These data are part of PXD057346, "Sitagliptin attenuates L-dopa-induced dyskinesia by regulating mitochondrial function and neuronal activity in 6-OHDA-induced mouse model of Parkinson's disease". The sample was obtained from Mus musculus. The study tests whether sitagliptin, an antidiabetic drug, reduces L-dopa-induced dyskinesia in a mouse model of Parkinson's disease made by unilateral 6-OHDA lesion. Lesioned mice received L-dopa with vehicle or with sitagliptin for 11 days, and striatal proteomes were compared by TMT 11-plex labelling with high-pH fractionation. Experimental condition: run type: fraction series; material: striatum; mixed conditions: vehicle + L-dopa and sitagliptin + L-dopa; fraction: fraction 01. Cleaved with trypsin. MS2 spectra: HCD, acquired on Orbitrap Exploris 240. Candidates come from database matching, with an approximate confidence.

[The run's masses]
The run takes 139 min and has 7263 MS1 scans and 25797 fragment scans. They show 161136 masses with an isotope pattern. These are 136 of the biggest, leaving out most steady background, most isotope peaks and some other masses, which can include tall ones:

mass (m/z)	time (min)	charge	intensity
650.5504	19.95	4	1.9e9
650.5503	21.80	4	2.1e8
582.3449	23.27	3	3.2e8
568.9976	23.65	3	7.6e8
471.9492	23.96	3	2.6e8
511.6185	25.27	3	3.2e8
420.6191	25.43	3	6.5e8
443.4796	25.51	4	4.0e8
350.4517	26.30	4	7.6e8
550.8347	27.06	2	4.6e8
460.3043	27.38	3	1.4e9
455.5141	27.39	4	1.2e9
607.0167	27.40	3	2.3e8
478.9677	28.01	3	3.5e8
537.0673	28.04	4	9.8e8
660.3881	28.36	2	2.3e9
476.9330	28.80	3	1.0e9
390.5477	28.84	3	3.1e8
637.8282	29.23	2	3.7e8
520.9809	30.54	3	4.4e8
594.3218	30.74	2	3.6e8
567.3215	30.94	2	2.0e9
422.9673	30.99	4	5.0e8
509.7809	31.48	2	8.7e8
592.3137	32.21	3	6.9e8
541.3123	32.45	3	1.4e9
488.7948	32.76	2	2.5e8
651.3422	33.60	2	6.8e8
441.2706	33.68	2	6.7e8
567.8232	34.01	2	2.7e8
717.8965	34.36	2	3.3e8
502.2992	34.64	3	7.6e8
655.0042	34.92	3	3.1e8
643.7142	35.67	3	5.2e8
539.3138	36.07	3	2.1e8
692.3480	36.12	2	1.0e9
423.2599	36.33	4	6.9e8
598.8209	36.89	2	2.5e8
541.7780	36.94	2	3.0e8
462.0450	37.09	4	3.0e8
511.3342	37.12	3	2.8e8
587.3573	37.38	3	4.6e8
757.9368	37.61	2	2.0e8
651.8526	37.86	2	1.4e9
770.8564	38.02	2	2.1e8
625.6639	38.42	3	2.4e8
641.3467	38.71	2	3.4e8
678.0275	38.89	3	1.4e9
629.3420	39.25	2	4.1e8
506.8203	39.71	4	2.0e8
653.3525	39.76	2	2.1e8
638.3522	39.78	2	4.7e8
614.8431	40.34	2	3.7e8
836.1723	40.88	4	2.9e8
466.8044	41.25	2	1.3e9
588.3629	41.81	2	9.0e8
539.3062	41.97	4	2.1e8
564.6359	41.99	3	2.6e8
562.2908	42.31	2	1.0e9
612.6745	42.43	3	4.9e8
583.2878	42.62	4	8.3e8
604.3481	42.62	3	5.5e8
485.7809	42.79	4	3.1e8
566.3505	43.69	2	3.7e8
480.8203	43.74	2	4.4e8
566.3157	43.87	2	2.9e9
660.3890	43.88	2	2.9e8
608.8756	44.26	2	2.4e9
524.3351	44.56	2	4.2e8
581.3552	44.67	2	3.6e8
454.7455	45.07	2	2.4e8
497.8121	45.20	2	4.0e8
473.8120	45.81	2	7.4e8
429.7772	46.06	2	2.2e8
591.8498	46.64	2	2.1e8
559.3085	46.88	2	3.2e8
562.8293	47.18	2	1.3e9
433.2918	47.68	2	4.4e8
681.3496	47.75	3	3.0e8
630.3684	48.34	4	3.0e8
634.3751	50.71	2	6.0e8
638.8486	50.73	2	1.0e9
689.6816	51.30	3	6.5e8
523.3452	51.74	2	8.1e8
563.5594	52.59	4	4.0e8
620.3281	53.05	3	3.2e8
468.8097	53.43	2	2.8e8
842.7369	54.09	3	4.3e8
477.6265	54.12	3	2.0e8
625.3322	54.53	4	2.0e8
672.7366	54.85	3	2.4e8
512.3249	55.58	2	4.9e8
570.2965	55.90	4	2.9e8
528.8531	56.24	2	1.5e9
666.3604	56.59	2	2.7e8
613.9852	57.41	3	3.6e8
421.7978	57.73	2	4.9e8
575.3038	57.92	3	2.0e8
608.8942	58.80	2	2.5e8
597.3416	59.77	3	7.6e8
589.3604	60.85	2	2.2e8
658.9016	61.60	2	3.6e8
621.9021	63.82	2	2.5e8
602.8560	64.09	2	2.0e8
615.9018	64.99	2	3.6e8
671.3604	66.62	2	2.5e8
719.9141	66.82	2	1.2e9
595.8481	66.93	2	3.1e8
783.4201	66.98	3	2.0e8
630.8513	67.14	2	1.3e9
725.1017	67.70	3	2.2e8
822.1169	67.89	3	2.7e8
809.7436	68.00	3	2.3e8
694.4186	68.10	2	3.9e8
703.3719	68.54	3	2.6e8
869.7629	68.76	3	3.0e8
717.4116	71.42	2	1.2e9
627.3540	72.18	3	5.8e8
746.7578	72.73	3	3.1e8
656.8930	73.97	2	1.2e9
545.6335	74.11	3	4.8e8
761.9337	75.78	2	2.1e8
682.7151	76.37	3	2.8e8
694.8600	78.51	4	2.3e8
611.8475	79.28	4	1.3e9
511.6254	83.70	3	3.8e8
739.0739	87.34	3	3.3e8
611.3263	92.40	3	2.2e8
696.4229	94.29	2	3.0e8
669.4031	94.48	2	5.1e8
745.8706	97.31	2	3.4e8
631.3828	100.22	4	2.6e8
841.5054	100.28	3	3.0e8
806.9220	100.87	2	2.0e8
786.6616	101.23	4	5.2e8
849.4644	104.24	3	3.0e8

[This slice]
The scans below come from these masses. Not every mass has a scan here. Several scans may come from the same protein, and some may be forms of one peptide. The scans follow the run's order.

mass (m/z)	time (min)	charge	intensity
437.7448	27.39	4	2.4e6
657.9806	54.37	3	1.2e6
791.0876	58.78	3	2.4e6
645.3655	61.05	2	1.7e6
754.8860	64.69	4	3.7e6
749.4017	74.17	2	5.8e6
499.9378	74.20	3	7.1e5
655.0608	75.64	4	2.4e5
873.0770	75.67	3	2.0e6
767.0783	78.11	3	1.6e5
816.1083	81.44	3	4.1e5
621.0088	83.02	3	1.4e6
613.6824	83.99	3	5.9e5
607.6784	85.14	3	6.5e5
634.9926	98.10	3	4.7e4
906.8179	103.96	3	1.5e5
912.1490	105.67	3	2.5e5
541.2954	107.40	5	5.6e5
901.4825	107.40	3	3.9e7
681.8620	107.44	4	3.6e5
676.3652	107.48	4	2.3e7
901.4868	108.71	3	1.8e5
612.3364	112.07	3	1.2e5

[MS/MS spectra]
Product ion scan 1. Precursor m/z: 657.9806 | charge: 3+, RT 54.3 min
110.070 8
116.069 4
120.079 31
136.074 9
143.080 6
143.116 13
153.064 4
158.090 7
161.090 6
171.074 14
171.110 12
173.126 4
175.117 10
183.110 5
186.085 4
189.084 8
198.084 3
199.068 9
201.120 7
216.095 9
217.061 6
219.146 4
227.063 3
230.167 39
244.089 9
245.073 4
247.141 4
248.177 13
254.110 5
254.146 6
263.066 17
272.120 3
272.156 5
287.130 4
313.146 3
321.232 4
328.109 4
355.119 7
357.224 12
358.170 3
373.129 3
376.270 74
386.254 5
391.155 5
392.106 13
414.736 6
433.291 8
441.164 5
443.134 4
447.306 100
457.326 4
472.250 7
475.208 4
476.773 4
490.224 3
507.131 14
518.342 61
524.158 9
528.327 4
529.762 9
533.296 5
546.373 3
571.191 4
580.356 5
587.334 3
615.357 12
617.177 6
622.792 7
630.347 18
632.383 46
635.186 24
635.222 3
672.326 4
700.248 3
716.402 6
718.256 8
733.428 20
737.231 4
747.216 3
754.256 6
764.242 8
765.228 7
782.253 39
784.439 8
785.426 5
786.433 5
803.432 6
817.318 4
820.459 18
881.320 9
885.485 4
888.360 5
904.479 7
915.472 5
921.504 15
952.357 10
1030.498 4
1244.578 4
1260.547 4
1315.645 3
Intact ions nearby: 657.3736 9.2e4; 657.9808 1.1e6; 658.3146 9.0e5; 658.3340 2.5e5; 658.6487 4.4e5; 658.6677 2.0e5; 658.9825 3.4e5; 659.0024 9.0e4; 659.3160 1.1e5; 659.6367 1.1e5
Call: M(ox)DENEFVAVTSTNAAK(tmt), probability 99%
From: Dihydropyrimidinase-related protein 4 (Dpysl4, O35098)
Labelled peaks:
| m/z | ion |
|---|---|
| 120.079 | imm. F |
| 143.080 | int(AA) |
| 143.116 | int(VA-CO) |
| 158.090 | int(NA-CO) |
| 161.090 | int(TS-CO) |
| 171.074 | int(TS-H2O) |
| 171.110 | int(VA) |
| 173.126 | int(VT-CO) |
| 183.110 | int(VT-H2O) |
| 186.085 | int(NA) |
| 189.084 | int(TS) |
| 198.084 | int(TN-H2O) |
| 199.068 | b2-CH4SO |
| 201.120 | int(VT) |
| 216.095 | int(TN) |
| 219.146 | int(FV-CO) |
| 227.063 | int(DE-H2O) |
| 230.167 | cleaved tag |
| 244.089 | int(EN) |
| 245.073 | int(DE) |
| 247.141 | int(FV) |
| 254.146 | int(AVT-H2O) |
| 263.066 | b2 |
| 272.156 | int(AVT) |
| 287.130 | int(TNA) |
| 328.109 | b3-CH4SO |
| 355.119 | int(ENE-H2O) |
| 373.129 | int(ENE) |
| 376.270 | y1 |
| 391.155 | int(NEF) |
| 392.106 | b3 |
| 447.306 | y2 |
| 490.224 | int(NEFV) |
| 518.342 | y3 |
| 571.191 | b5-CH4SO |
| 587.334 | y10-NH3++ |
| 615.357 | y4-NH3 |
| 617.177 | b5-H2O |
| 632.383 | y4 |
| 635.186 | b5 |
| 716.402 | y5-NH3 |
| 718.256 | b6-CH4SO |
| 733.428 | y5 |
| 754.256 | a6 |
| 764.242 | b6-H2O |
| 765.228 | b6-NH3 |
| 782.253 | b6 |
| 803.432 | y6-NH3 |
| 817.318 | b7-CH4SO |
| 820.459 | y6 |
| 881.320 | b7 |
| 888.360 | b8-CH4SO |
| 904.479 | y7-NH3 |
| 921.504 | y7 |
| 952.357 | b8 |

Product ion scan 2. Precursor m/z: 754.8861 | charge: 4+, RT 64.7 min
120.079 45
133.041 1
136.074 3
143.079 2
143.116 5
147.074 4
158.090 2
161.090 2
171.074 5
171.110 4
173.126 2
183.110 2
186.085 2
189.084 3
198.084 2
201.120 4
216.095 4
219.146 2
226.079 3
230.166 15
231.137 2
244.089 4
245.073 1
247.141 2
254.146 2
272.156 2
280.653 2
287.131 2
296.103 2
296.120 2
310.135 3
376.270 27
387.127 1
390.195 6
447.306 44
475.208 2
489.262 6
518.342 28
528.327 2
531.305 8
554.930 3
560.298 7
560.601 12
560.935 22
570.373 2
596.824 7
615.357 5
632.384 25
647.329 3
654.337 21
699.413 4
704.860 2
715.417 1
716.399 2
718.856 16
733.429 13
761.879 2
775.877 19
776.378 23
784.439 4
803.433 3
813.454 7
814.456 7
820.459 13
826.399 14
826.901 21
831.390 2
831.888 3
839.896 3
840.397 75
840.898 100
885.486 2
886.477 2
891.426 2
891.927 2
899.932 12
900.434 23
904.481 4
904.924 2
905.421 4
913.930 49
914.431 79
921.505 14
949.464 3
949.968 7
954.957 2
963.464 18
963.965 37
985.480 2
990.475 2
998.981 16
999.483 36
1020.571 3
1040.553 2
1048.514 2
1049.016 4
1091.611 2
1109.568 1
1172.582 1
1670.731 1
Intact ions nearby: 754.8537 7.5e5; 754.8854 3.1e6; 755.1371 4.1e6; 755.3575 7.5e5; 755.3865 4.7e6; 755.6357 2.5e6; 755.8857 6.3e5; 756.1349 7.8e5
Relative to scan 1, this peptide measures about 1044.60 Da heavier. Recurring here: that scan's y1, y2, y3, y4, y5, y6 and y7.
Call: (tmt)-C(cam)VASGK(tmt)MDENEFVAVTSTNAAK(tmt), probability 99%
From: Dihydropyrimidinase-related protein 4 (Dpysl4, O35098)
Labelled peaks:
| m/z | ion |
|---|---|
| 120.079 | imm. F |
| 133.041 | imm. C(cam) |
| 143.079 | int(AA) |
| 143.116 | int(VA-CO) |
| 158.090 | int(NA-CO) |
| 161.090 | int(TS-CO) |
| 171.074 | int(TS-H2O) |
| 171.110 | int(VA) |
| 173.126 | int(VT-CO) |
| 183.110 | int(VT-H2O) |
| 186.085 | int(NA) |
| 189.084 | int(TS) |
| 198.084 | int(TN-H2O) |
| 201.120 | int(VT) |
| 216.095 | int(TN) |
| 219.146 | int(FV-CO) |
| 226.079 | int(EN-H2O) |
| 230.166 | cleaved tag |
| 244.089 | int(EN) |
| 245.073 | int(DE) |
| 247.141 | int(FV) |
| 254.146 | int(AVT-H2O) |
| 272.156 | int(AVT) |
| 287.131 | int(TNA) |
| 376.270 | y1 |
| 390.195 | b1 |
| 447.306 | y2 |
| 489.262 | b2 |
| 518.342 | y3 |
| 531.305 | b6++ |
| 560.298 | b3 |
| 596.824 | b7++ |
| 615.357 | y4-NH3 |
| 632.384 | y4 |
| 647.329 | b4 |
| 654.337 | b8++ |
| 715.417 | y5-H2O |
| 716.399 | y5-NH3 |
| 718.856 | b9++ |
| 733.429 | y5 |
| 775.877 | b10++ |
| 776.378 | b10++ isotope |
| 803.433 | y6-NH3 |
| 820.459 | y6 |
| 831.390 | b11-H2O++ |
| 831.888 | b11-NH3++ |
| 840.397 | b11++ |
| 840.898 | b11++ isotope |
| 904.481 | y7-NH3 |
| 904.924 | b12-H2O++ |
| 905.421 | b12-NH3++ |
| 913.930 | b12++ |
| 914.431 | b12++ isotope |
| 921.505 | y7 |
| 954.957 | b13-NH3++ |
| 963.464 | b13++ |
| 963.965 | b13++ isotope |
| 990.475 | b14-NH3++ |
| 998.981 | b14++ |
| 999.483 | b14++ isotope |
| 1020.571 | y8 |
| 1048.514 | b15++ |
| 1049.016 | b15++ isotope |
| 1091.611 | y9 |

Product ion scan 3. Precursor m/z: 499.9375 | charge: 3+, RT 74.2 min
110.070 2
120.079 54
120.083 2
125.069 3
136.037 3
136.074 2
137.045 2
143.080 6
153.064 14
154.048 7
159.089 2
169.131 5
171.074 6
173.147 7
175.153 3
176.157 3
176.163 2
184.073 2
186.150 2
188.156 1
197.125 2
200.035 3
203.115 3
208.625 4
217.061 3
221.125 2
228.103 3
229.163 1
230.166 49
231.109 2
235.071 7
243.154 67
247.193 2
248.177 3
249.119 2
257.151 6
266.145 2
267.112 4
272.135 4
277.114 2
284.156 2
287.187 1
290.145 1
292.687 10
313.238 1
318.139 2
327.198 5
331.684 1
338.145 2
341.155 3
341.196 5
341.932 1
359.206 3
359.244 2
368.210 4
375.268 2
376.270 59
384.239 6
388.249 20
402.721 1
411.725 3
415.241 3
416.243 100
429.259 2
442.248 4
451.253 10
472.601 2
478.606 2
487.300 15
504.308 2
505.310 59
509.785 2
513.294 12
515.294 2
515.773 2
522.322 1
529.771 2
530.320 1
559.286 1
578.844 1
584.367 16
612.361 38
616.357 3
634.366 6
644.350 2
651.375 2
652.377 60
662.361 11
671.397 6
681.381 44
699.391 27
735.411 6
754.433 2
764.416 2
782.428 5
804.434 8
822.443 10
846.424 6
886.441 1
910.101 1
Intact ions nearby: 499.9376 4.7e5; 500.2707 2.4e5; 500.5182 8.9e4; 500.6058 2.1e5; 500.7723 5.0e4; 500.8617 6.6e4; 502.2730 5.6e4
Call: (tmt)-WPVSM(ox)FEK(tmt), probability 99%
From: Glycogen phosphorylase, brain form (Pygb, Q8CI94)
Labelled peaks:
| m/z | ion |
|---|---|
| 120.079 | imm. F |
| 159.089 | imm. W |
| 169.131 | int(PV-CO) |
| 197.125 | int(PV) |
| 217.061 | int(SM(ox)-H2O) |
| 230.166 | cleaved tag |
| 235.071 | int(SM(ox)) |
| 249.119 | int(FE-CO) |
| 266.145 | int(PVS-H2O) |
| 277.114 | int(FE) |
| 284.156 | int(PVS) |
| 359.244 | y1-NH3 |
| 376.270 | y1 |
| 388.249 | a1 |
| 416.243 | b1 |
| 478.606 | p-CH4SO+++ |
| 487.300 | y2-H2O |
| 505.310 | y2 |
| 513.294 | b2 |
| 584.367 | a3 |
| 612.361 | b3 |
| 634.366 | y3-H2O |
| 652.377 | y3 |
| 671.397 | a4 |
| 681.381 | b4-H2O |
| 699.391 | b4 |
| 735.411 | y4-CH4SO |
| 782.428 | b5-CH4SO |
| 822.443 | y5-CH4SO |
| 846.424 | b5 |
| 886.441 | y5 |

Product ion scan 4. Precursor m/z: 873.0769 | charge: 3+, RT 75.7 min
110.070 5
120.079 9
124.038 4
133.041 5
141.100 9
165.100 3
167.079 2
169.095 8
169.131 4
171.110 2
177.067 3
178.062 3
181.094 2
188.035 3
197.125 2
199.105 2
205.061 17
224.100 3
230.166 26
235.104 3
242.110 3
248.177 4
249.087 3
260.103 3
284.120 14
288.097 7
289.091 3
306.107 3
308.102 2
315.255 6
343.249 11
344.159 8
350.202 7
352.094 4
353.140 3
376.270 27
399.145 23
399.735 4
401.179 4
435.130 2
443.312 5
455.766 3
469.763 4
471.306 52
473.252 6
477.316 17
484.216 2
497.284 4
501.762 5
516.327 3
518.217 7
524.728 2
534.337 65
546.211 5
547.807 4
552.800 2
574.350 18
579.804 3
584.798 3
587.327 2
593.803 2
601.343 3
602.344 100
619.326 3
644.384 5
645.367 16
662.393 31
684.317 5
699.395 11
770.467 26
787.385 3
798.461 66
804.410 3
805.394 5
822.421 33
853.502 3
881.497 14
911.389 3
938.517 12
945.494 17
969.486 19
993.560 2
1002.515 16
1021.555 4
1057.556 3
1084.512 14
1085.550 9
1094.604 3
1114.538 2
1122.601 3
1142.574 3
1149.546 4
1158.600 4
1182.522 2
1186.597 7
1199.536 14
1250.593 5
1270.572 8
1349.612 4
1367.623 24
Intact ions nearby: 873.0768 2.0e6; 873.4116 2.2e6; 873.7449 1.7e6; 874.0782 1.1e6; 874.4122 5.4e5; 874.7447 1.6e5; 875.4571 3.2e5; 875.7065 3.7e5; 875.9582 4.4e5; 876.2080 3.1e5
Call: (tmt)-LQMPVM(ox)GM(ox)TPADDFC(cam)QGTK(tmt), probability 99%
From: Dihydropyrimidinase-related protein 4 (Dpysl4, O35098)
Labelled peaks:
| m/z | ion |
|---|---|
| 120.079 | imm. F |
| 133.041 | imm. C(cam) |
| 141.100 | int(PA-CO) |
| 169.095 | int(PA) |
| 169.131 | int(PV-CO) |
| 171.110 | int(TP-CO) |
| 177.067 | int(M(ox)G-CO) |
| 181.094 | int(TP-H2O) |
| 197.125 | int(PV) |
| 199.105 | int(TP) |
| 205.061 | int(M(ox)G) |
| 230.166 | cleaved tag |
| 249.087 | int(M(ox)T) |
| 260.103 | int(QM) |
| 284.120 | int(PAD) |
| 288.097 | int(GM(ox)T-H2O) |
| 289.091 | int(C(cam)Q) |
| 306.107 | int(GM(ox)T) |
| 308.102 | int(FC(cam)) |
| 315.255 | a1 |
| 343.249 | b1 |
| 344.159 | int(PVM(ox)) |
| 352.094 | int(M(ox)GM(ox)) |
| 376.270 | y1 |
| 399.145 | int(PADD) |
| 401.179 | int(PVM(ox)G) |
| 443.312 | a2 |
| 471.306 | b2 |
| 477.316 | y2 |
| 516.327 | y3-H2O |
| 534.337 | y3 |
| 546.211 | int(PADDF) |
| 574.350 | a3 |
| 602.344 | b3 |
| 644.384 | y4-H2O |
| 645.367 | y4-NH3 |
| 662.393 | y4 |
| 684.317 | y10++ |
| 699.395 | b4 |
| 770.467 | a5 |
| 798.461 | b5 |
| 804.410 | y5-H2O |
| 805.394 | y5-NH3 |
| 822.421 | y5 |
| 881.497 | b6-CH4SO |
| 938.517 | b7-CH4SO |
| 945.494 | b6 |
| 969.486 | y6 |
| 1002.515 | b7 |
| 1084.512 | y7 |
| 1085.550 | b8-CH4SO |
| 1149.546 | b8 |
| 1186.597 | b9-CH4SO |
| 1199.536 | y8 |
| 1250.593 | b9 |
| 1270.572 | y9 |
| 1349.612 | y10-H2O |
| 1367.623 | y10 |

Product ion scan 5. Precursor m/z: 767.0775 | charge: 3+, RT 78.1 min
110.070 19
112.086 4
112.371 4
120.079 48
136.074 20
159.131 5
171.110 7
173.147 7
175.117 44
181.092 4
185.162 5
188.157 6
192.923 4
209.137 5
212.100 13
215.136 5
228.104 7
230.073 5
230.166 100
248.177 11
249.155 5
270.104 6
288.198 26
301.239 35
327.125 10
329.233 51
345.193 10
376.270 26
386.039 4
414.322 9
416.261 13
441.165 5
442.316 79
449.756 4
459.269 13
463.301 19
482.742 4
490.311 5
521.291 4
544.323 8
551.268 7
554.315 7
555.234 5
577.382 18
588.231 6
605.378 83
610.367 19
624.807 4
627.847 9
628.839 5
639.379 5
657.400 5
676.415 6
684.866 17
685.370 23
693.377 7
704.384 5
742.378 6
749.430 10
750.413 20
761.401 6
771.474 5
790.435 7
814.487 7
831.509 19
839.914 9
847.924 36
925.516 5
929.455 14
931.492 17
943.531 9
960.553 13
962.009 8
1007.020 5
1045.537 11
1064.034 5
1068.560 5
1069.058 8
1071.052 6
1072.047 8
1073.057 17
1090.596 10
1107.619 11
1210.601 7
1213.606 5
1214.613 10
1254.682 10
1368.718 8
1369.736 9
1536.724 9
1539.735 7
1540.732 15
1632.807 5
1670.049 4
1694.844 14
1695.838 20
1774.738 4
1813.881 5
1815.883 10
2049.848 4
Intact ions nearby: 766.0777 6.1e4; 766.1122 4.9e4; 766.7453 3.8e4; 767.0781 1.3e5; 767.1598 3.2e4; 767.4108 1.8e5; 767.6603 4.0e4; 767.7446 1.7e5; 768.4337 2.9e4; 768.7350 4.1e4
Call: (tmt)-VLYPNDNFFEGK(tmt)ELR, probability 99%
From: Glycogen phosphorylase, brain form (Pygb, Q8CI94) (or a close relative)
Labelled peaks:
| m/z | ion |
|---|---|
| 112.086 | imm. R-NH3 |
| 120.079 | imm. F |
| 136.074 | imm. Y |
| 175.117 | y1 |
| 212.100 | int(PN) |
| 230.073 | int(ND) |
| 230.166 | cleaved tag |
| 288.198 | y2 |
| 301.239 | a1 |
| 327.125 | int(PND) |
| 329.233 | b1 |
| 414.322 | a2 |
| 416.261 | y5++ |
| 441.165 | int(PNDN) |
| 442.316 | b2 |
| 544.323 | int(EGK(tmt)) |
| 554.315 | y7++ |
| 577.382 | a3 |
| 588.231 | int(PNDNF) |
| 605.378 | b3 |
| 627.847 | y8++ |
| 657.400 | int(GK(tmt)EL) |
| 684.866 | y9++ |
| 685.370 | y9++ isotope |
| 742.378 | y10++ |
| 761.401 | p-NH3+++ |
| 814.487 | y5-NH3 |
| 831.509 | y5 |
| 847.924 | y12++ |
| 929.455 | y13++ |
| 931.492 | b6 |
| 943.531 | y6-NH3 |
| 960.553 | y6 |
| 1045.537 | b7 |
| 1090.596 | y7-NH3 |
| 1107.619 | y7 |
| 1254.682 | y8 |
| 1368.718 | y9 |
| 1694.844 | y12 |
| 1695.838 | y12 isotope |

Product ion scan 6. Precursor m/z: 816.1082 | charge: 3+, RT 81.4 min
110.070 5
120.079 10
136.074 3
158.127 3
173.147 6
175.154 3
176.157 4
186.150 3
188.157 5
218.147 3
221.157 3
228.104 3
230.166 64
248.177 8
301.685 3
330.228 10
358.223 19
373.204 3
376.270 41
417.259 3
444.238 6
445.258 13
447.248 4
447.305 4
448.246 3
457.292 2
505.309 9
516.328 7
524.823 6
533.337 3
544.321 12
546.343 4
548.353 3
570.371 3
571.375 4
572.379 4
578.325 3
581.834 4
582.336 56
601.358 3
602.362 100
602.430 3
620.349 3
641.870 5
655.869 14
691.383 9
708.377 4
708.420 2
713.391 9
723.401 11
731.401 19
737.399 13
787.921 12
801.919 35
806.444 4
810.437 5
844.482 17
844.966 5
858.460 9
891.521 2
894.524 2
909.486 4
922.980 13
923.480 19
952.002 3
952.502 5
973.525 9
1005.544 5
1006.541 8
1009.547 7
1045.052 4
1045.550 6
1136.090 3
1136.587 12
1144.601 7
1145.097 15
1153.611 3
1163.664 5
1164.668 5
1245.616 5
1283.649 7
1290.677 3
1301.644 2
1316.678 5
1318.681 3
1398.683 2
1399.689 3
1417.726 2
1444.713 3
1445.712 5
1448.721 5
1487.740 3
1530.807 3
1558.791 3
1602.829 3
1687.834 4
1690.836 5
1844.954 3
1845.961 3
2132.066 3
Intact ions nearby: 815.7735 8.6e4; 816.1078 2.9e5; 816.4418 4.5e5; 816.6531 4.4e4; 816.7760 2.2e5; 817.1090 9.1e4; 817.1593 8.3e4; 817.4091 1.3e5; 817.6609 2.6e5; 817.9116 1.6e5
Call: (tmt)-QSVFK(tmt)DFYELEPEK(tmt), probability 99%
From: Glycogen phosphorylase, brain form (Pygb, Q8CI94)
Labelled peaks:
| m/z | ion |
|---|---|
| 120.079 | imm. F |
| 136.074 | imm. Y |
| 230.166 | cleaved tag |
| 301.685 | y3++ |
| 330.228 | a1 |
| 358.223 | b1 |
| 376.270 | y1 |
| 417.259 | a2 |
| 445.258 | b2 |
| 505.309 | y2 |
| 516.328 | a3 |
| 524.823 | b5++ |
| 544.321 | b3 |
| 582.336 | b6++ |
| 602.362 | y3 |
| 620.349 | int(FK(tmt)D) |
| 655.869 | b7++ |
| 691.383 | b4 |
| 713.391 | y4-H2O |
| 731.401 | y4 |
| 737.399 | b8++ |
| 801.919 | b9++ |
| 810.437 | p-NH3+++ |
| 844.482 | y5 |
| 858.460 | b10++ |
| 922.980 | b11++ |
| 923.480 | b11++ isotope |
| 952.002 | y11++ |
| 952.502 | y11++ isotope |
| 973.525 | y6 |
| 1045.052 | y13++ |
| 1045.550 | y13++ isotope |
| 1136.587 | y7 |
| 1163.664 | b6 |
| 1164.668 | b6 isotope |
| 1283.649 | y8 |
| 1398.683 | y9 |
| 1399.689 | y9 isotope |
| 1602.829 | b9 |
| 1844.954 | b11 |
| 1845.961 | b11 isotope |

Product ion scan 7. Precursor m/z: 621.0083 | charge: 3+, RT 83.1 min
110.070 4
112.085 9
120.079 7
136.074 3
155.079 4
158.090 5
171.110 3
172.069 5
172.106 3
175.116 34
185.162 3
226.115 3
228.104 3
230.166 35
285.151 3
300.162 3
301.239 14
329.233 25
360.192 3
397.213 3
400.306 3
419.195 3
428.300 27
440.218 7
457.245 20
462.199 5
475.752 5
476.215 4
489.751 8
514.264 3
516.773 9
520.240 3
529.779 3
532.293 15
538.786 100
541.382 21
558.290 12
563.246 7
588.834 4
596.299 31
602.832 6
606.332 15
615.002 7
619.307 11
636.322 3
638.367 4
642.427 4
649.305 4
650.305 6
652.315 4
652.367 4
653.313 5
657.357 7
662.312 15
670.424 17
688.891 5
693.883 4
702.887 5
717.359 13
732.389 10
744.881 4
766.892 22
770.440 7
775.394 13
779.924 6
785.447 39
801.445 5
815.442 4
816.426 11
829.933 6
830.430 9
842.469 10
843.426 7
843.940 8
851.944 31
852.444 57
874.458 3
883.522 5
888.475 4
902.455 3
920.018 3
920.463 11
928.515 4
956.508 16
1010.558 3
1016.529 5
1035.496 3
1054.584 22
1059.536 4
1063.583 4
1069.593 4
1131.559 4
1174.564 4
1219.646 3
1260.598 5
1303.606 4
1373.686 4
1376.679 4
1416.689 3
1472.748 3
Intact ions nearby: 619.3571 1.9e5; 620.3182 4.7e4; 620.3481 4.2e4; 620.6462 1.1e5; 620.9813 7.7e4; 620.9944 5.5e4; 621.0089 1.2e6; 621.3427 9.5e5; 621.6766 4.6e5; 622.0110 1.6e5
Call: unidentified

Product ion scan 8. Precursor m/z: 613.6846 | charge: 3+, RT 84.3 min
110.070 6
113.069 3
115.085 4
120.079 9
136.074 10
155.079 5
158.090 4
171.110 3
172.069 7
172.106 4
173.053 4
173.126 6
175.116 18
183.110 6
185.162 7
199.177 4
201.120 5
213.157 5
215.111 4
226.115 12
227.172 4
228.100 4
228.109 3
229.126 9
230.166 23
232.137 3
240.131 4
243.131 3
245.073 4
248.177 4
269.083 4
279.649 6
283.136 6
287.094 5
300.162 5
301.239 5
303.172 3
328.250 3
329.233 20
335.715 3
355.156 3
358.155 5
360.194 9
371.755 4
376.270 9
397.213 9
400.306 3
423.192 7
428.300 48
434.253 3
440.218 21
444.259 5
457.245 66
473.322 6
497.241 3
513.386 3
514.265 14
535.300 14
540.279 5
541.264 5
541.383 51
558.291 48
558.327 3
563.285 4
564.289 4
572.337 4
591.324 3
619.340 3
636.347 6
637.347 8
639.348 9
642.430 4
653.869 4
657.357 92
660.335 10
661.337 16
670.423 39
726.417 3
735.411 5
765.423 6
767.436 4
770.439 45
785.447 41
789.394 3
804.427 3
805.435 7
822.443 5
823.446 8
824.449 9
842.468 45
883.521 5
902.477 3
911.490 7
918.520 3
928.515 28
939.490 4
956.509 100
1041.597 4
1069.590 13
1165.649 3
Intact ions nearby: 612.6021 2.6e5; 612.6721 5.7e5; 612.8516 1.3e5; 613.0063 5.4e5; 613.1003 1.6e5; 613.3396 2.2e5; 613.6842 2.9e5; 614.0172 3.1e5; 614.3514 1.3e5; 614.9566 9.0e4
Call: (tmt)-VVLEDGNLLVTPGAGR, probability 90%
From: Dihydropyrimidinase-related protein 4 (Dpysl4, O35098)
Labelled peaks:
| m/z | ion |
|---|---|
| 155.079 | int(PG) |
| 158.090 | y1-NH3 |
| 172.069 | int(GN) |
| 173.053 | int(DG) |
| 173.126 | int(VT-CO) |
| 175.116 | y1 |
| 183.110 | int(VT-H2O) |
| 185.162 | int(VL-CO) |
| 199.177 | int(LL-CO) |
| 201.120 | int(VT) |
| 213.157 | int(VL) |
| 215.111 | y2-NH3 |
| 226.115 | int(PGA) |
| 227.172 | int(LL) |
| 229.126 | y5++ |
| 230.166 | cleaved tag |
| 232.137 | y2 |
| 243.131 | int(LE) |
| 245.073 | int(ED) |
| 279.649 | y6++ |
| 283.136 | int(PGAG) |
| 287.094 | int(DGN) |
| 301.239 | a1 |
| 303.172 | y3 |
| 329.233 | b1 |
| 358.155 | int(LED) |
| 360.194 | y4 |
| 400.306 | a2 |
| 428.300 | b2 |
| 440.218 | y5-NH3 |
| 457.245 | y5 |
| 513.386 | a3 |
| 540.279 | y6-H2O |
| 541.264 | y6-NH3 |
| 541.383 | b3 |
| 558.291 | y6 |
| 639.348 | y7-H2O |
| 642.430 | a4 |
| 657.357 | y7 |
| 670.423 | b4 |
| 767.436 | b5-H2O |
| 770.439 | y8 |
| 785.447 | b5 |
| 842.468 | b6 |
| 883.521 | y9 |
| 928.515 | a7 |
| 939.490 | b7-NH3 |
| 956.509 | b7 |
| 1041.597 | a8 |
| 1069.590 | b8 |
| 1165.649 | b9-NH3 |

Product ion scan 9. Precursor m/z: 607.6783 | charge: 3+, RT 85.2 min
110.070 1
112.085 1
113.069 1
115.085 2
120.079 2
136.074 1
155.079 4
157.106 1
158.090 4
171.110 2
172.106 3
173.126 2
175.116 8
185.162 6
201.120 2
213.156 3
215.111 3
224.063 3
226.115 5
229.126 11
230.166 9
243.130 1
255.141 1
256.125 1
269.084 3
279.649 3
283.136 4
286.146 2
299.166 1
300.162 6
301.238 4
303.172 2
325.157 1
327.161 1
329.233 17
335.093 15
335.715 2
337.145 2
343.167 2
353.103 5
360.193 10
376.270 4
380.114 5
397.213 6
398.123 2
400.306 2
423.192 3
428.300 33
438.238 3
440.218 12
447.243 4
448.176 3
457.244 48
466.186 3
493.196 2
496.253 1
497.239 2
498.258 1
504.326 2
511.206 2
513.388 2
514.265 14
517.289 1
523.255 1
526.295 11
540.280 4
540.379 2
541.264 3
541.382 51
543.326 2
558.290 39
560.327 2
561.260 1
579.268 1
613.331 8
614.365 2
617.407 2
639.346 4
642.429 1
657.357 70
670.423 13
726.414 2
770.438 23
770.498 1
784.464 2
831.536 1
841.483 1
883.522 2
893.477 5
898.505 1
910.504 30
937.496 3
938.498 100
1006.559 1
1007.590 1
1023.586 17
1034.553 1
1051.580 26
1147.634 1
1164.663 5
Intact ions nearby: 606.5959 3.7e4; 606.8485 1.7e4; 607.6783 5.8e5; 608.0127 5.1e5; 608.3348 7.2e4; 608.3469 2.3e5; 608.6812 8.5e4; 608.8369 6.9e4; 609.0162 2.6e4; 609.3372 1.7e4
Compared with scan 8, this peptide measures about 18.02 Da lighter. Recurring here: that scan's y4, y5, y5++, y6, y6++, y7, y8 and y9. Moved by the same mass: that scan's b7 to 938.498, b8 to 1051.580.
Call: (tmt)-VVLED(-h2o)GNLLVTPGAGR, probability 85%
From: Dihydropyrimidinase-related protein 4 (Dpysl4, O35098)
Labelled peaks:
| m/z | ion |
|---|---|
| 112.085 | imm. R-NH3 |
| 155.079 | int(PG) |
| 157.106 | y1-H2O |
| 158.090 | y1-NH3 |
| 173.126 | int(VT-CO) |
| 175.116 | y1 |
| 185.162 | int(VL-CO) |
| 201.120 | int(VT) |
| 213.156 | int(VL) |
| 215.111 | y2-NH3 |
| 226.115 | int(PGA) |
| 229.126 | y5++ |
| 230.166 | cleaved tag |
| 243.130 | int(LE) |
| 256.125 | int(TPG) |
| 269.084 | int(D(-h2o)GN) |
| 279.649 | y6++ |
| 283.136 | int(PGAG) |
| 286.146 | y3-NH3 |
| 301.238 | a1 |
| 303.172 | y3 |
| 327.161 | int(TPGA) |
| 329.233 | b1 |
| 343.167 | y4-NH3 |
| 360.193 | y4 |
| 398.123 | int(ED(-h2o)GN) |
| 400.306 | a2 |
| 428.300 | b2 |
| 440.218 | y5-NH3 |
| 457.244 | y5 |
| 513.388 | a3 |
| 540.280 | y6-H2O |
| 541.264 | y6-NH3 |
| 541.382 | b3 |
| 558.290 | y6 |
| 639.346 | y7-H2O |
| 642.429 | a4 |
| 657.357 | y7 |
| 670.423 | b4 |
| 770.438 | y8 |
| 883.522 | y9 |
| 910.504 | a7 |
| 938.498 | b7 |
| 1023.586 | a8 |
| 1034.553 | b8-NH3 |
| 1051.580 | b8 |
| 1147.634 | b9-NH3 |
| 1164.663 | b9 |

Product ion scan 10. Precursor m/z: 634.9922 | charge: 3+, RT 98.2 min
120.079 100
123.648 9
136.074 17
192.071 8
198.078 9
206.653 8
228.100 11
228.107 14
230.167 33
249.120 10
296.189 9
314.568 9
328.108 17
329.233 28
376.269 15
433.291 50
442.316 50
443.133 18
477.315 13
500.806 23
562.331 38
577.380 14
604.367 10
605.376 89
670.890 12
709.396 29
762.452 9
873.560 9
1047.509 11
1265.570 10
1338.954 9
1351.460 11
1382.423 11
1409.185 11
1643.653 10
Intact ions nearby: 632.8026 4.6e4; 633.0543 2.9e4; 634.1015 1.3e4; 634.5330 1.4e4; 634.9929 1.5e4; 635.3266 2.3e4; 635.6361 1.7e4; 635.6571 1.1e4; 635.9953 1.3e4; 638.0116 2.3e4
Compared with scan 5, this peptide measures about 396.26 Da lighter. Shared peaks include scan 5's b1, b2 and b3.
Call: (tmt)-VLYPN(deam)DN(deam)FFEGK(tmt), probability 95%
From: Glycogen phosphorylase, brain form (Pygb, Q8CI94) (or a close relative)
Labelled peaks:
| m/z | ion |
|---|---|
| 120.079 | imm. F |
| 136.074 | imm. Y |
| 230.167 | cleaved tag |
| 328.108 | int(PN(deam)D) |
| 329.233 | b1 |
| 376.269 | y1 |
| 433.291 | y2 |
| 442.316 | b2 |
| 443.133 | int(PN(deam)DN(deam)) |
| 562.331 | y3 |
| 577.380 | a3 |
| 605.376 | b3 |
| 709.396 | y4 |
| 1047.509 | b7 |

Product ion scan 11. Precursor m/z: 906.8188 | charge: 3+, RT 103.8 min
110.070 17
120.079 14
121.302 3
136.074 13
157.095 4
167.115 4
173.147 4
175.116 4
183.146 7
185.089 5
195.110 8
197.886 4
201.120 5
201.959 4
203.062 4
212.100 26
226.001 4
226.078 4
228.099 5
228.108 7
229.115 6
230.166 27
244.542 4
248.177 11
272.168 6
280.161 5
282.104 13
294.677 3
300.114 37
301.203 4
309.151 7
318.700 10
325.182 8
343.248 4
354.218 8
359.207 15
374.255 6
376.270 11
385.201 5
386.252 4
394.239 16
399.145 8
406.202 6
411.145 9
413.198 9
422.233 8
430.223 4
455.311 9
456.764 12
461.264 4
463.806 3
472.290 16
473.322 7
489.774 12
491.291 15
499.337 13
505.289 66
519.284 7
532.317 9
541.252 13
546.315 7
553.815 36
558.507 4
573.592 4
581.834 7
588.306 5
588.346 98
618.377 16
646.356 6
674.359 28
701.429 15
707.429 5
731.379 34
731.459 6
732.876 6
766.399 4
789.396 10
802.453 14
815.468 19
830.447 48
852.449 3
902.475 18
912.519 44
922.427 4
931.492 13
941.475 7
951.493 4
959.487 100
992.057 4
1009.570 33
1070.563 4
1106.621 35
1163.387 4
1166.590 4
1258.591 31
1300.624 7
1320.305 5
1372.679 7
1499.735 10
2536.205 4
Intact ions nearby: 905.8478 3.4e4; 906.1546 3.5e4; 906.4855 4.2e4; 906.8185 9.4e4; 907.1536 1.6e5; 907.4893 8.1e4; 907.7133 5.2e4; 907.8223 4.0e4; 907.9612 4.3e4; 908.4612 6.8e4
Call: (tmt)-EIW(ox)GVEPSDLQIPPPNLPK(tmt)D, probability 90%
From: Glycogen phosphorylase, brain form (Pygb, Q8CI94)
Labelled peaks:
| m/z | ion |
|---|---|
| 157.095 | int(GV) |
| 167.115 | int(PP-CO) |
| 185.089 | int(PS) |
| 195.110 | int(PP) |
| 201.120 | int(VE-CO) |
| 203.062 | int(SD) |
| 212.100 | int(PN) |
| 229.115 | int(VE) |
| 230.166 | cleaved tag |
| 282.104 | int(PSD-H2O) |
| 294.677 | y3++ |
| 300.114 | int(PSD) |
| 309.151 | int(PPN) |
| 325.182 | int(PNL) |
| 359.207 | b1 |
| 406.202 | int(PPPN) |
| 413.198 | int(VEPS) |
| 422.233 | int(PPNL) |
| 455.311 | int(PK(tmt)) |
| 456.764 | y6++ |
| 472.290 | b2 |
| 491.291 | y2 |
| 505.289 | y7++ |
| 519.284 | int(PPPNL) |
| 541.252 | int(PSDLQ) |
| 553.815 | y8++ |
| 588.346 | y3 |
| 674.359 | b3 |
| 701.429 | y4 |
| 731.379 | b4 |
| 802.453 | a5 |
| 815.468 | y5 |
| 830.447 | b5 |
| 912.519 | y6 |
| 931.492 | a6 |
| 941.475 | b6-H2O |
| 959.487 | b6 |
| 1009.570 | y7 |
| 1106.621 | y8 |
| 1258.591 | b9 |
| 1499.735 | b11 |

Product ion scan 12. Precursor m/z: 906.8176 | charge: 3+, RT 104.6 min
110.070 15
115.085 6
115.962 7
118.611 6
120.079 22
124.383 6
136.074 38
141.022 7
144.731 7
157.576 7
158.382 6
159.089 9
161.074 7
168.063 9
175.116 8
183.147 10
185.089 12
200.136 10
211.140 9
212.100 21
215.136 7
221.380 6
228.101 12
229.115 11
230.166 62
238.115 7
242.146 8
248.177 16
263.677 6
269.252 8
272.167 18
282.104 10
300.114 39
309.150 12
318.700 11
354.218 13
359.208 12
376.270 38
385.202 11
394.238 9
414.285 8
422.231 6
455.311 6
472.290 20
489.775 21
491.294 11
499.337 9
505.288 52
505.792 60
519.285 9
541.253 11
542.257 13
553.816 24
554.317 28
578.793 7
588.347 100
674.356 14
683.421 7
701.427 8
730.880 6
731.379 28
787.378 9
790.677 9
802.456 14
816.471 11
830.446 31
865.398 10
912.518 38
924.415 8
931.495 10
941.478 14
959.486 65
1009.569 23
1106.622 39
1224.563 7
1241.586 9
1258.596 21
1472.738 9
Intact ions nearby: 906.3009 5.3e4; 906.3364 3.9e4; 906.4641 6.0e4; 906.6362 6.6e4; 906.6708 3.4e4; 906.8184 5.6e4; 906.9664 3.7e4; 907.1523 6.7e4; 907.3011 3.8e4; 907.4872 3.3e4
The same precursor as scan 11. Recurring here: that scan's y2, y3, y4, y6, y7, y7++, y8 and y8++.
Call: (tmt)-EIW(ox)GVEPSDLQIPPPNLPK(tmt)D, probability 75%
From: Glycogen phosphorylase, brain form (Pygb, Q8CI94), if the peptide is right
Labelled peaks:
| m/z | ion |
|---|---|
| 159.089 | imm. W |
| 230.166 | cleaved tag |
| 282.104 | int(PSD-H2O) |
| 300.114 | int(PSD) |
| 309.150 | int(PPN) |
| 359.208 | b1 |
| 422.231 | int(PPNL) |
| 472.290 | b2 |
| 491.294 | y2 |
| 505.288 | y7++ |
| 505.792 | y7++ isotope |
| 519.285 | int(PPPNL) |
| 541.253 | int(PSDLQ) |
| 553.816 | y8++ |
| 554.317 | y8++ isotope |
| 588.347 | y3 |
| 674.356 | b3 |
| 683.421 | y4-H2O |
| 701.427 | y4 |
| 731.379 | b4 |
| 802.456 | a5 |
| 830.446 | b5 |
| 912.518 | y6 |
| 931.495 | a6 |
| 941.478 | b6-H2O |
| 959.486 | b6 |
| 1009.569 | y7 |
| 1106.622 | y8 |
| 1258.596 | b9 |

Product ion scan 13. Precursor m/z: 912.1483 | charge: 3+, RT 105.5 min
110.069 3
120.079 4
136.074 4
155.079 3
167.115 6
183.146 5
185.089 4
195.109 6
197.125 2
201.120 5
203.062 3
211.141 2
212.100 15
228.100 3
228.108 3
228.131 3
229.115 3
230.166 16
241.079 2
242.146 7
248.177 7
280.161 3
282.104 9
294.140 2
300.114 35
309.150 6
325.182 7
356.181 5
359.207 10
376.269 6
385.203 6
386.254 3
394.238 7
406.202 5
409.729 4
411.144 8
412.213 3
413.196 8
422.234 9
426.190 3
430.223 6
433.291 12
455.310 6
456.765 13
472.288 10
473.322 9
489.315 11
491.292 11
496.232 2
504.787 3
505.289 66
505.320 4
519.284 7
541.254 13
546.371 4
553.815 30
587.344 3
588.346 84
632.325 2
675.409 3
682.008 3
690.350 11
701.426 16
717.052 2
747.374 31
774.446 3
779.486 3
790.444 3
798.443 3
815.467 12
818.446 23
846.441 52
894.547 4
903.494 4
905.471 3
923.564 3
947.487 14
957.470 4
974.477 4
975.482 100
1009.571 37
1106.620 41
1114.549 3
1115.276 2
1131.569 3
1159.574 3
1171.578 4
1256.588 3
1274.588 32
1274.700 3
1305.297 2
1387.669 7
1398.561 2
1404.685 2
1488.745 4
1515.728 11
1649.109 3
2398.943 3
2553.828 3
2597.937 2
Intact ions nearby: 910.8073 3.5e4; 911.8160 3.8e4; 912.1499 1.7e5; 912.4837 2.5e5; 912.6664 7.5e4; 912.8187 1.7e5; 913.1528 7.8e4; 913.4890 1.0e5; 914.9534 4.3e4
Relative to scan 11, the neutral mass is about 15.99 Da heavier. Shared peaks include that scan's y3, y4, y5, y6++, y7, y7++, y8 and y8++. Shifted by that mass: scan 11's b3 to 690.350, b4 to 747.374, b5 to 846.441, b6 to 975.482, b9 to 1274.588.
Call: (tmt)-EIW(diox)GVEPSDLQIPPPNLPK(tmt)D, probability 90%
From: Glycogen phosphorylase, brain form (Pygb, Q8CI94)
Labelled peaks:
| m/z | ion |
|---|---|
| 167.115 | int(PP-CO) |
| 183.146 | int(IP-CO) |
| 185.089 | int(PS) |
| 195.109 | int(PP) |
| 201.120 | int(VE-CO) |
| 203.062 | int(SD) |
| 211.141 | int(IP) |
| 212.100 | int(PN) |
| 228.131 | int(NL) |
| 229.115 | int(VE) |
| 230.166 | cleaved tag |
| 242.146 | int(LQ) |
| 282.104 | int(PSD-H2O) |
| 300.114 | int(PSD) |
| 309.150 | int(PPN) |
| 325.182 | int(PNL) |
| 359.207 | b1 |
| 406.202 | int(PPPN) |
| 413.196 | int(VEPS) |
| 422.234 | int(PPNL) |
| 455.310 | int(PK(tmt)) |
| 456.765 | y6++ |
| 472.288 | b2 |
| 491.292 | y2 |
| 505.289 | y7++ |
| 519.284 | int(PPPNL) |
| 541.254 | int(PSDLQ) |
| 553.815 | y8++ |
| 588.346 | y3 |
| 690.350 | b3 |
| 701.426 | y4 |
| 747.374 | b4 |
| 779.486 | int(PNLPK(tmt)) |
| 798.443 | y5-NH3 |
| 815.467 | y5 |
| 818.446 | a5 |
| 846.441 | b5 |
| 947.487 | a6 |
| 957.470 | b6-H2O |
| 975.482 | b6 |
| 1009.571 | y7 |
| 1106.620 | y8 |
| 1131.569 | a8 |
| 1159.574 | b8 |
| 1256.588 | b9-H2O |
| 1274.588 | b9 |
| 1387.669 | b10 |
| 1515.728 | b11 |

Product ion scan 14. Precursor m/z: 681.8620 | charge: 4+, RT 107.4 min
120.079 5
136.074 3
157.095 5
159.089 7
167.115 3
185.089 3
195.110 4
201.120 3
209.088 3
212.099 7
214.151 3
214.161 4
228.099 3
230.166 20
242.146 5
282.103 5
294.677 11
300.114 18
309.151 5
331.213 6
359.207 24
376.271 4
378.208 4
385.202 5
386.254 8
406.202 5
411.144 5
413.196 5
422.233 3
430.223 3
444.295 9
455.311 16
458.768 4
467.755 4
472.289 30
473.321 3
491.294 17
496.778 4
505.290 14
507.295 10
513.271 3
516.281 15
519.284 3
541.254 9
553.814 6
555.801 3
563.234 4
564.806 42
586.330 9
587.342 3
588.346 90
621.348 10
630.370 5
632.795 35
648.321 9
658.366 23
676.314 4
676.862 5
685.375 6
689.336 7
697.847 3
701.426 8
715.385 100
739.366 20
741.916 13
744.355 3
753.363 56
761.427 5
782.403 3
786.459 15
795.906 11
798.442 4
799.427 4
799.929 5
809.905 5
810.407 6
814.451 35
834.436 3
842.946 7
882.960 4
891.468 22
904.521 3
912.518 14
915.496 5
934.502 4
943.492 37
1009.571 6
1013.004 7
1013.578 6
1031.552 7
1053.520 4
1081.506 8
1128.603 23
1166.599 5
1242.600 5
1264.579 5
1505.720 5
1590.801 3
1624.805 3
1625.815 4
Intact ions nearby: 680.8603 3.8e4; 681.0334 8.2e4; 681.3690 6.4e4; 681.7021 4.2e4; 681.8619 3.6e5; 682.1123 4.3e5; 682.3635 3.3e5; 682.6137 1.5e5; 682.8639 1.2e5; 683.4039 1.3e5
Call: none found

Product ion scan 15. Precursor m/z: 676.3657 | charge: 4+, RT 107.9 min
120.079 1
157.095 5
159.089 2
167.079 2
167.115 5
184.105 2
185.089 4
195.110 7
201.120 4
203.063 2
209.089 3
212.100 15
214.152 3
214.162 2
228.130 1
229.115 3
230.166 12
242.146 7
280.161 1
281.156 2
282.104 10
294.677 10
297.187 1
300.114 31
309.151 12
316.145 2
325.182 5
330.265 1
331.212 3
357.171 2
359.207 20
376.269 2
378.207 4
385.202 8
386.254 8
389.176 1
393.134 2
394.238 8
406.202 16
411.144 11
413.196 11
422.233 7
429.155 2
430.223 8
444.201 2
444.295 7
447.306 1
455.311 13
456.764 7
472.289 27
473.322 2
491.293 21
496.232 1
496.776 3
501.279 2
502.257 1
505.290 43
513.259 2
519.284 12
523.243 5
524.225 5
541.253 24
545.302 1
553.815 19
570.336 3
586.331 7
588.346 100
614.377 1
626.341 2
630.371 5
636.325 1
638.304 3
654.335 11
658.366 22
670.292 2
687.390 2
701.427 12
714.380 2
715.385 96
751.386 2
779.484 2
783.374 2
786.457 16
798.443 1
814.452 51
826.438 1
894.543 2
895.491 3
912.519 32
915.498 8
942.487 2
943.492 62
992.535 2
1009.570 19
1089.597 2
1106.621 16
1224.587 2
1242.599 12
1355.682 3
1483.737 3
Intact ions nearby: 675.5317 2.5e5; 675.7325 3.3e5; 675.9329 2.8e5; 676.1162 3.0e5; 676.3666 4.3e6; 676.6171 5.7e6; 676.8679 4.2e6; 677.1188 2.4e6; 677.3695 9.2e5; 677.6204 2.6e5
Compared with scan 11, this peptide measures about 16.00 Da lighter. The peaks in common include that scan's y3++, y4, y6, y6++, y7, y7++, y8 and y8++. Shifted by that mass: scan 11's b3 to 658.366, b4 to 715.385, b5 to 814.452, b6 to 943.492, b9 to 1242.599.
Call: (tmt)-EIWGVEPSDLQIPPPNLPK(tmt)D, probability 99%
From: Glycogen phosphorylase, brain form (Pygb, Q8CI94)
Labelled peaks:
| m/z | ion |
|---|---|
| 157.095 | int(GV) |
| 159.089 | imm. W |
| 167.079 | int(PS-H2O) |
| 167.115 | int(PP-CO) |
| 184.105 | int(PN-CO) |
| 185.089 | int(PS) |
| 195.110 | int(PP) |
| 201.120 | int(VE-CO) |
| 203.063 | int(SD) |
| 212.100 | int(PN) |
| 214.152 | int(LQ-CO) |
| 228.130 | int(NL) |
| 229.115 | int(VE) |
| 230.166 | cleaved tag |
| 242.146 | int(LQ) |
| 282.104 | int(PSD-H2O) |
| 294.677 | y3++ |
| 300.114 | int(PSD) |
| 309.151 | int(PPN) |
| 316.145 | int(SDL) |
| 325.182 | int(PNL) |
| 331.212 | a1 |
| 357.171 | int(DLQ) |
| 359.207 | b1 |
| 406.202 | int(PPPN) |
| 413.196 | int(VEPS) |
| 422.233 | int(PPNL) |
| 429.155 | int(EPSD) |
| 444.201 | int(SDLQ) |
| 444.295 | a2 |
| 455.311 | int(PK(tmt)) |
| 456.764 | y6++ |
| 472.289 | b2 |
| 491.293 | y2 |
| 496.776 | y7-NH3++ |
| 505.290 | y7++ |
| 519.284 | int(PPPNL) |
| 541.253 | int(PSDLQ) |
| 545.302 | y8-NH3++ |
| 553.815 | y8++ |
| 570.336 | y3-H2O |
| 588.346 | y3 |
| 630.371 | a3 |
| 654.335 | int(PSDLQI) |
| 658.366 | b3 |
| 687.390 | a4 |
| 701.427 | y4 |
| 715.385 | b4 |
| 779.484 | int(PNLPK(tmt)) |
| 786.457 | a5 |
| 798.443 | y5-NH3 |
| 814.452 | b5 |
| 895.491 | y6-NH3 |
| 912.519 | y6 |
| 915.498 | a6 |
| 943.492 | b6 |
| 1009.570 | y7 |
| 1089.597 | y8-NH3 |
| 1106.621 | y8 |
| 1224.587 | b9-H2O |
| 1242.599 | b9 |
| 1355.682 | b10 |
| 1483.737 | b11 |

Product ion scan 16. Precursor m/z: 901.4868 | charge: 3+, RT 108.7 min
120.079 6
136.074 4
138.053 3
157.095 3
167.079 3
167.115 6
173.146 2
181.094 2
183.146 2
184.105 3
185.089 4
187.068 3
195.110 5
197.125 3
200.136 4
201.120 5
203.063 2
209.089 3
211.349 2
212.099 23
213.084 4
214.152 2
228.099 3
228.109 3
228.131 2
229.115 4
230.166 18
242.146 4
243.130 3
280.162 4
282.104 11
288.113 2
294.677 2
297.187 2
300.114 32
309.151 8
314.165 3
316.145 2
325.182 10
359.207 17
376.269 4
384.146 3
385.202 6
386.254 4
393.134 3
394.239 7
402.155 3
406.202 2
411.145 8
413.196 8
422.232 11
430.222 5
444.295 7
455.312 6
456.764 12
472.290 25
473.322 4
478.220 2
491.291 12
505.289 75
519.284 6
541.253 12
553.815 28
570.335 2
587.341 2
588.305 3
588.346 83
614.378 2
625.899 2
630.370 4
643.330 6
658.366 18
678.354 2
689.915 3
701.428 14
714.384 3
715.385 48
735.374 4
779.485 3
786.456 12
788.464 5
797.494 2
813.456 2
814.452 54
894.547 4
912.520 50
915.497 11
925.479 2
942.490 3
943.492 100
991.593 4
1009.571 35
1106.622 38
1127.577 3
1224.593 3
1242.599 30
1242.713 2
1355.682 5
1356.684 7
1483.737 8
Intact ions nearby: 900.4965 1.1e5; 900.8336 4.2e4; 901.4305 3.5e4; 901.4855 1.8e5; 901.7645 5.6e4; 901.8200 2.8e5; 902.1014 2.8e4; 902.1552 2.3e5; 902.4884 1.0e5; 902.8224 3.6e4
The same neutral mass as scan 15, in a different charge state. The peaks in common include that scan's y3++, y4, y6, y6++, y7, y7++, y8 and y8++.
Call: (tmt)-EIWGVEPSDLQIPPPNLPK(tmt)D, probability 99%
From: Glycogen phosphorylase, brain form (Pygb, Q8CI94)
Labelled peaks:
| m/z | ion |
|---|---|
| 157.095 | int(GV) |
| 167.079 | int(PS-H2O) |
| 167.115 | int(PP-CO) |
| 184.105 | int(PN-CO) |
| 185.089 | int(PS) |
| 195.110 | int(PP) |
| 200.136 | int(NL-CO) |
| 201.120 | int(VE-CO) |
| 203.063 | int(SD) |
| 212.099 | int(PN) |
| 214.152 | int(LQ-CO) |
| 228.131 | int(NL) |
| 229.115 | int(VE) |
| 230.166 | cleaved tag |
| 242.146 | int(LQ) |
| 282.104 | int(PSD-H2O) |
| 294.677 | y3++ |
| 300.114 | int(PSD) |
| 309.151 | int(PPN) |
| 316.145 | int(SDL) |
| 325.182 | int(PNL) |
| 359.207 | b1 |
| 406.202 | int(PPPN) |
| 413.196 | int(VEPS) |
| 422.232 | int(PPNL) |
| 444.295 | a2 |
| 455.312 | int(PK(tmt)) |
| 456.764 | y6++ |
| 472.290 | b2 |
| 491.291 | y2 |
| 505.289 | y7++ |
| 519.284 | int(PPPNL) |
| 541.253 | int(PSDLQ) |
| 553.815 | y8++ |
| 570.335 | y3-H2O |
| 588.346 | y3 |
| 630.370 | a3 |
| 658.366 | b3 |
| 701.428 | y4 |
| 715.385 | b4 |
| 779.485 | int(PNLPK(tmt)) |
| 786.456 | a5 |
| 814.452 | b5 |
| 912.520 | y6 |
| 915.497 | a6 |
| 925.479 | b6-H2O |
| 943.492 | b6 |
| 1009.571 | y7 |
| 1106.622 | y8 |
| 1127.577 | b8 |
| 1224.593 | b9-H2O |
| 1242.599 | b9 |
| 1355.682 | b10 |
| 1356.684 | b10 isotope |
| 1483.737 | b11 |

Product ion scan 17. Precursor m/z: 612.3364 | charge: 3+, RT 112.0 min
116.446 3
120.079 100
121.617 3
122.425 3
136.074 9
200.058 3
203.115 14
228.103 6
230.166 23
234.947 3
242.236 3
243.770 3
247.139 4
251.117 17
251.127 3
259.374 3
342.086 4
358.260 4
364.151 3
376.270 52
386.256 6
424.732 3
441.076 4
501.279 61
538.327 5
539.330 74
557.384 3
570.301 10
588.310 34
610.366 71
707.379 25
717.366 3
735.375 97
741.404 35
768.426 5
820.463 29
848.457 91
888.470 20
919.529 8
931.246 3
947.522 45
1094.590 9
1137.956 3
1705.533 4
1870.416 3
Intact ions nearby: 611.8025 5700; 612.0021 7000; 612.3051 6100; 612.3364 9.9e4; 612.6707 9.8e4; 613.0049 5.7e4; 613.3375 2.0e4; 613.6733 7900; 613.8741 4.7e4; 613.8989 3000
Call: (tmt)-GVN(deam)SFLVFMAYK(tmt), probability 99%
From: Dihydropyrimidinase-related protein 4 (Dpysl4, O35098)
Labelled peaks:
| m/z | ion |
|---|---|
| 120.079 | imm. F |
| 136.074 | imm. Y |
| 230.166 | cleaved tag |
| 247.139 | int(VF) |
| 358.260 | a2 |
| 376.270 | y1 |
| 386.256 | b2 |
| 501.279 | b3 |
| 539.330 | y2 |
| 570.301 | b4-H2O |
| 588.310 | b4 |
| 610.366 | y3 |
| 707.379 | a5 |
| 717.366 | b5-H2O |
| 735.375 | b5 |
| 741.404 | y4 |
| 820.463 | a6 |
| 848.457 | b6 |
| 888.470 | y5 |
| 919.529 | a7 |
| 947.522 | b7 |
| 1094.590 | b8 |

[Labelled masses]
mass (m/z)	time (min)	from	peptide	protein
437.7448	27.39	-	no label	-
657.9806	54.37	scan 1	M(ox)DENEFVAVTSTNAAK(tmt)	Dpysl4
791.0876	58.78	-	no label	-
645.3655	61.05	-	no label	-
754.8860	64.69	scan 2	(tmt)-C(cam)VASGK(tmt)MDENEFVAVTSTNAAK(tmt)	Dpysl4
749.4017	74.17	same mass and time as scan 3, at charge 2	(tmt)-WPVSM(ox)FEK(tmt)	Pygb
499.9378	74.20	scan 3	(tmt)-WPVSM(ox)FEK(tmt)	Pygb
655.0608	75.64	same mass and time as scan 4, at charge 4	(tmt)-LQMPVM(ox)GM(ox)TPADDFC(cam)QGTK(tmt)	Dpysl4
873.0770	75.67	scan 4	(tmt)-LQMPVM(ox)GM(ox)TPADDFC(cam)QGTK(tmt)	Dpysl4
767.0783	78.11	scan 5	(tmt)-VLYPNDNFFEGK(tmt)ELR	Pygb (or a close relative)
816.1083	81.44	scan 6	(tmt)-QSVFK(tmt)DFYELEPEK(tmt)	Pygb
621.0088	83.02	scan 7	no label	-
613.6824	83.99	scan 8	(tmt)-VVLEDGNLLVTPGAGR	Dpysl4
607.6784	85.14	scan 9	(tmt)-VVLED(-h2o)GNLLVTPGAGR	Dpysl4
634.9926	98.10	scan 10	(tmt)-VLYPN(deam)DN(deam)FFEGK(tmt)	Pygb (or a close relative)
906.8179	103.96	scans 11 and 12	(tmt)-EIW(ox)GVEPSDLQIPPPNLPK(tmt)D	Pygb
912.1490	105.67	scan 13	(tmt)-EIW(diox)GVEPSDLQIPPPNLPK(tmt)D	Pygb
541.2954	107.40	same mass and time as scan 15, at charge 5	(tmt)-EIWGVEPSDLQIPPPNLPK(tmt)D	Pygb
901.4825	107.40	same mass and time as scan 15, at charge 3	(tmt)-EIWGVEPSDLQIPPPNLPK(tmt)D	Pygb
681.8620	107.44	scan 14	no label	-
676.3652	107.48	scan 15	(tmt)-EIWGVEPSDLQIPPPNLPK(tmt)D	Pygb
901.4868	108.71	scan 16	(tmt)-EIWGVEPSDLQIPPPNLPK(tmt)D	Pygb
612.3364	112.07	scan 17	(tmt)-GVN(deam)SFLVFMAYK(tmt)	Dpysl4

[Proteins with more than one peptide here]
- Scans 1, 2, 4, 8, 9 and 17: 5 peptides of Dihydropyrimidinase-related protein 4 (Dpysl4, O35098). These scans cover residues 76-94, 160-171, 369-390 and 452-467 of its 572 residues.
- Scans 3, 5, 6, 10, 11, 13, 15 and 16: 5 peptides of Glycogen phosphorylase, brain form (Pygb, Q8CI94). These scans cover residues 279-293, 388-395, 466-479 and 824-843 of its 843 residues. 2 of the peptides could also come from a close relative. Scan 12 may belong here too.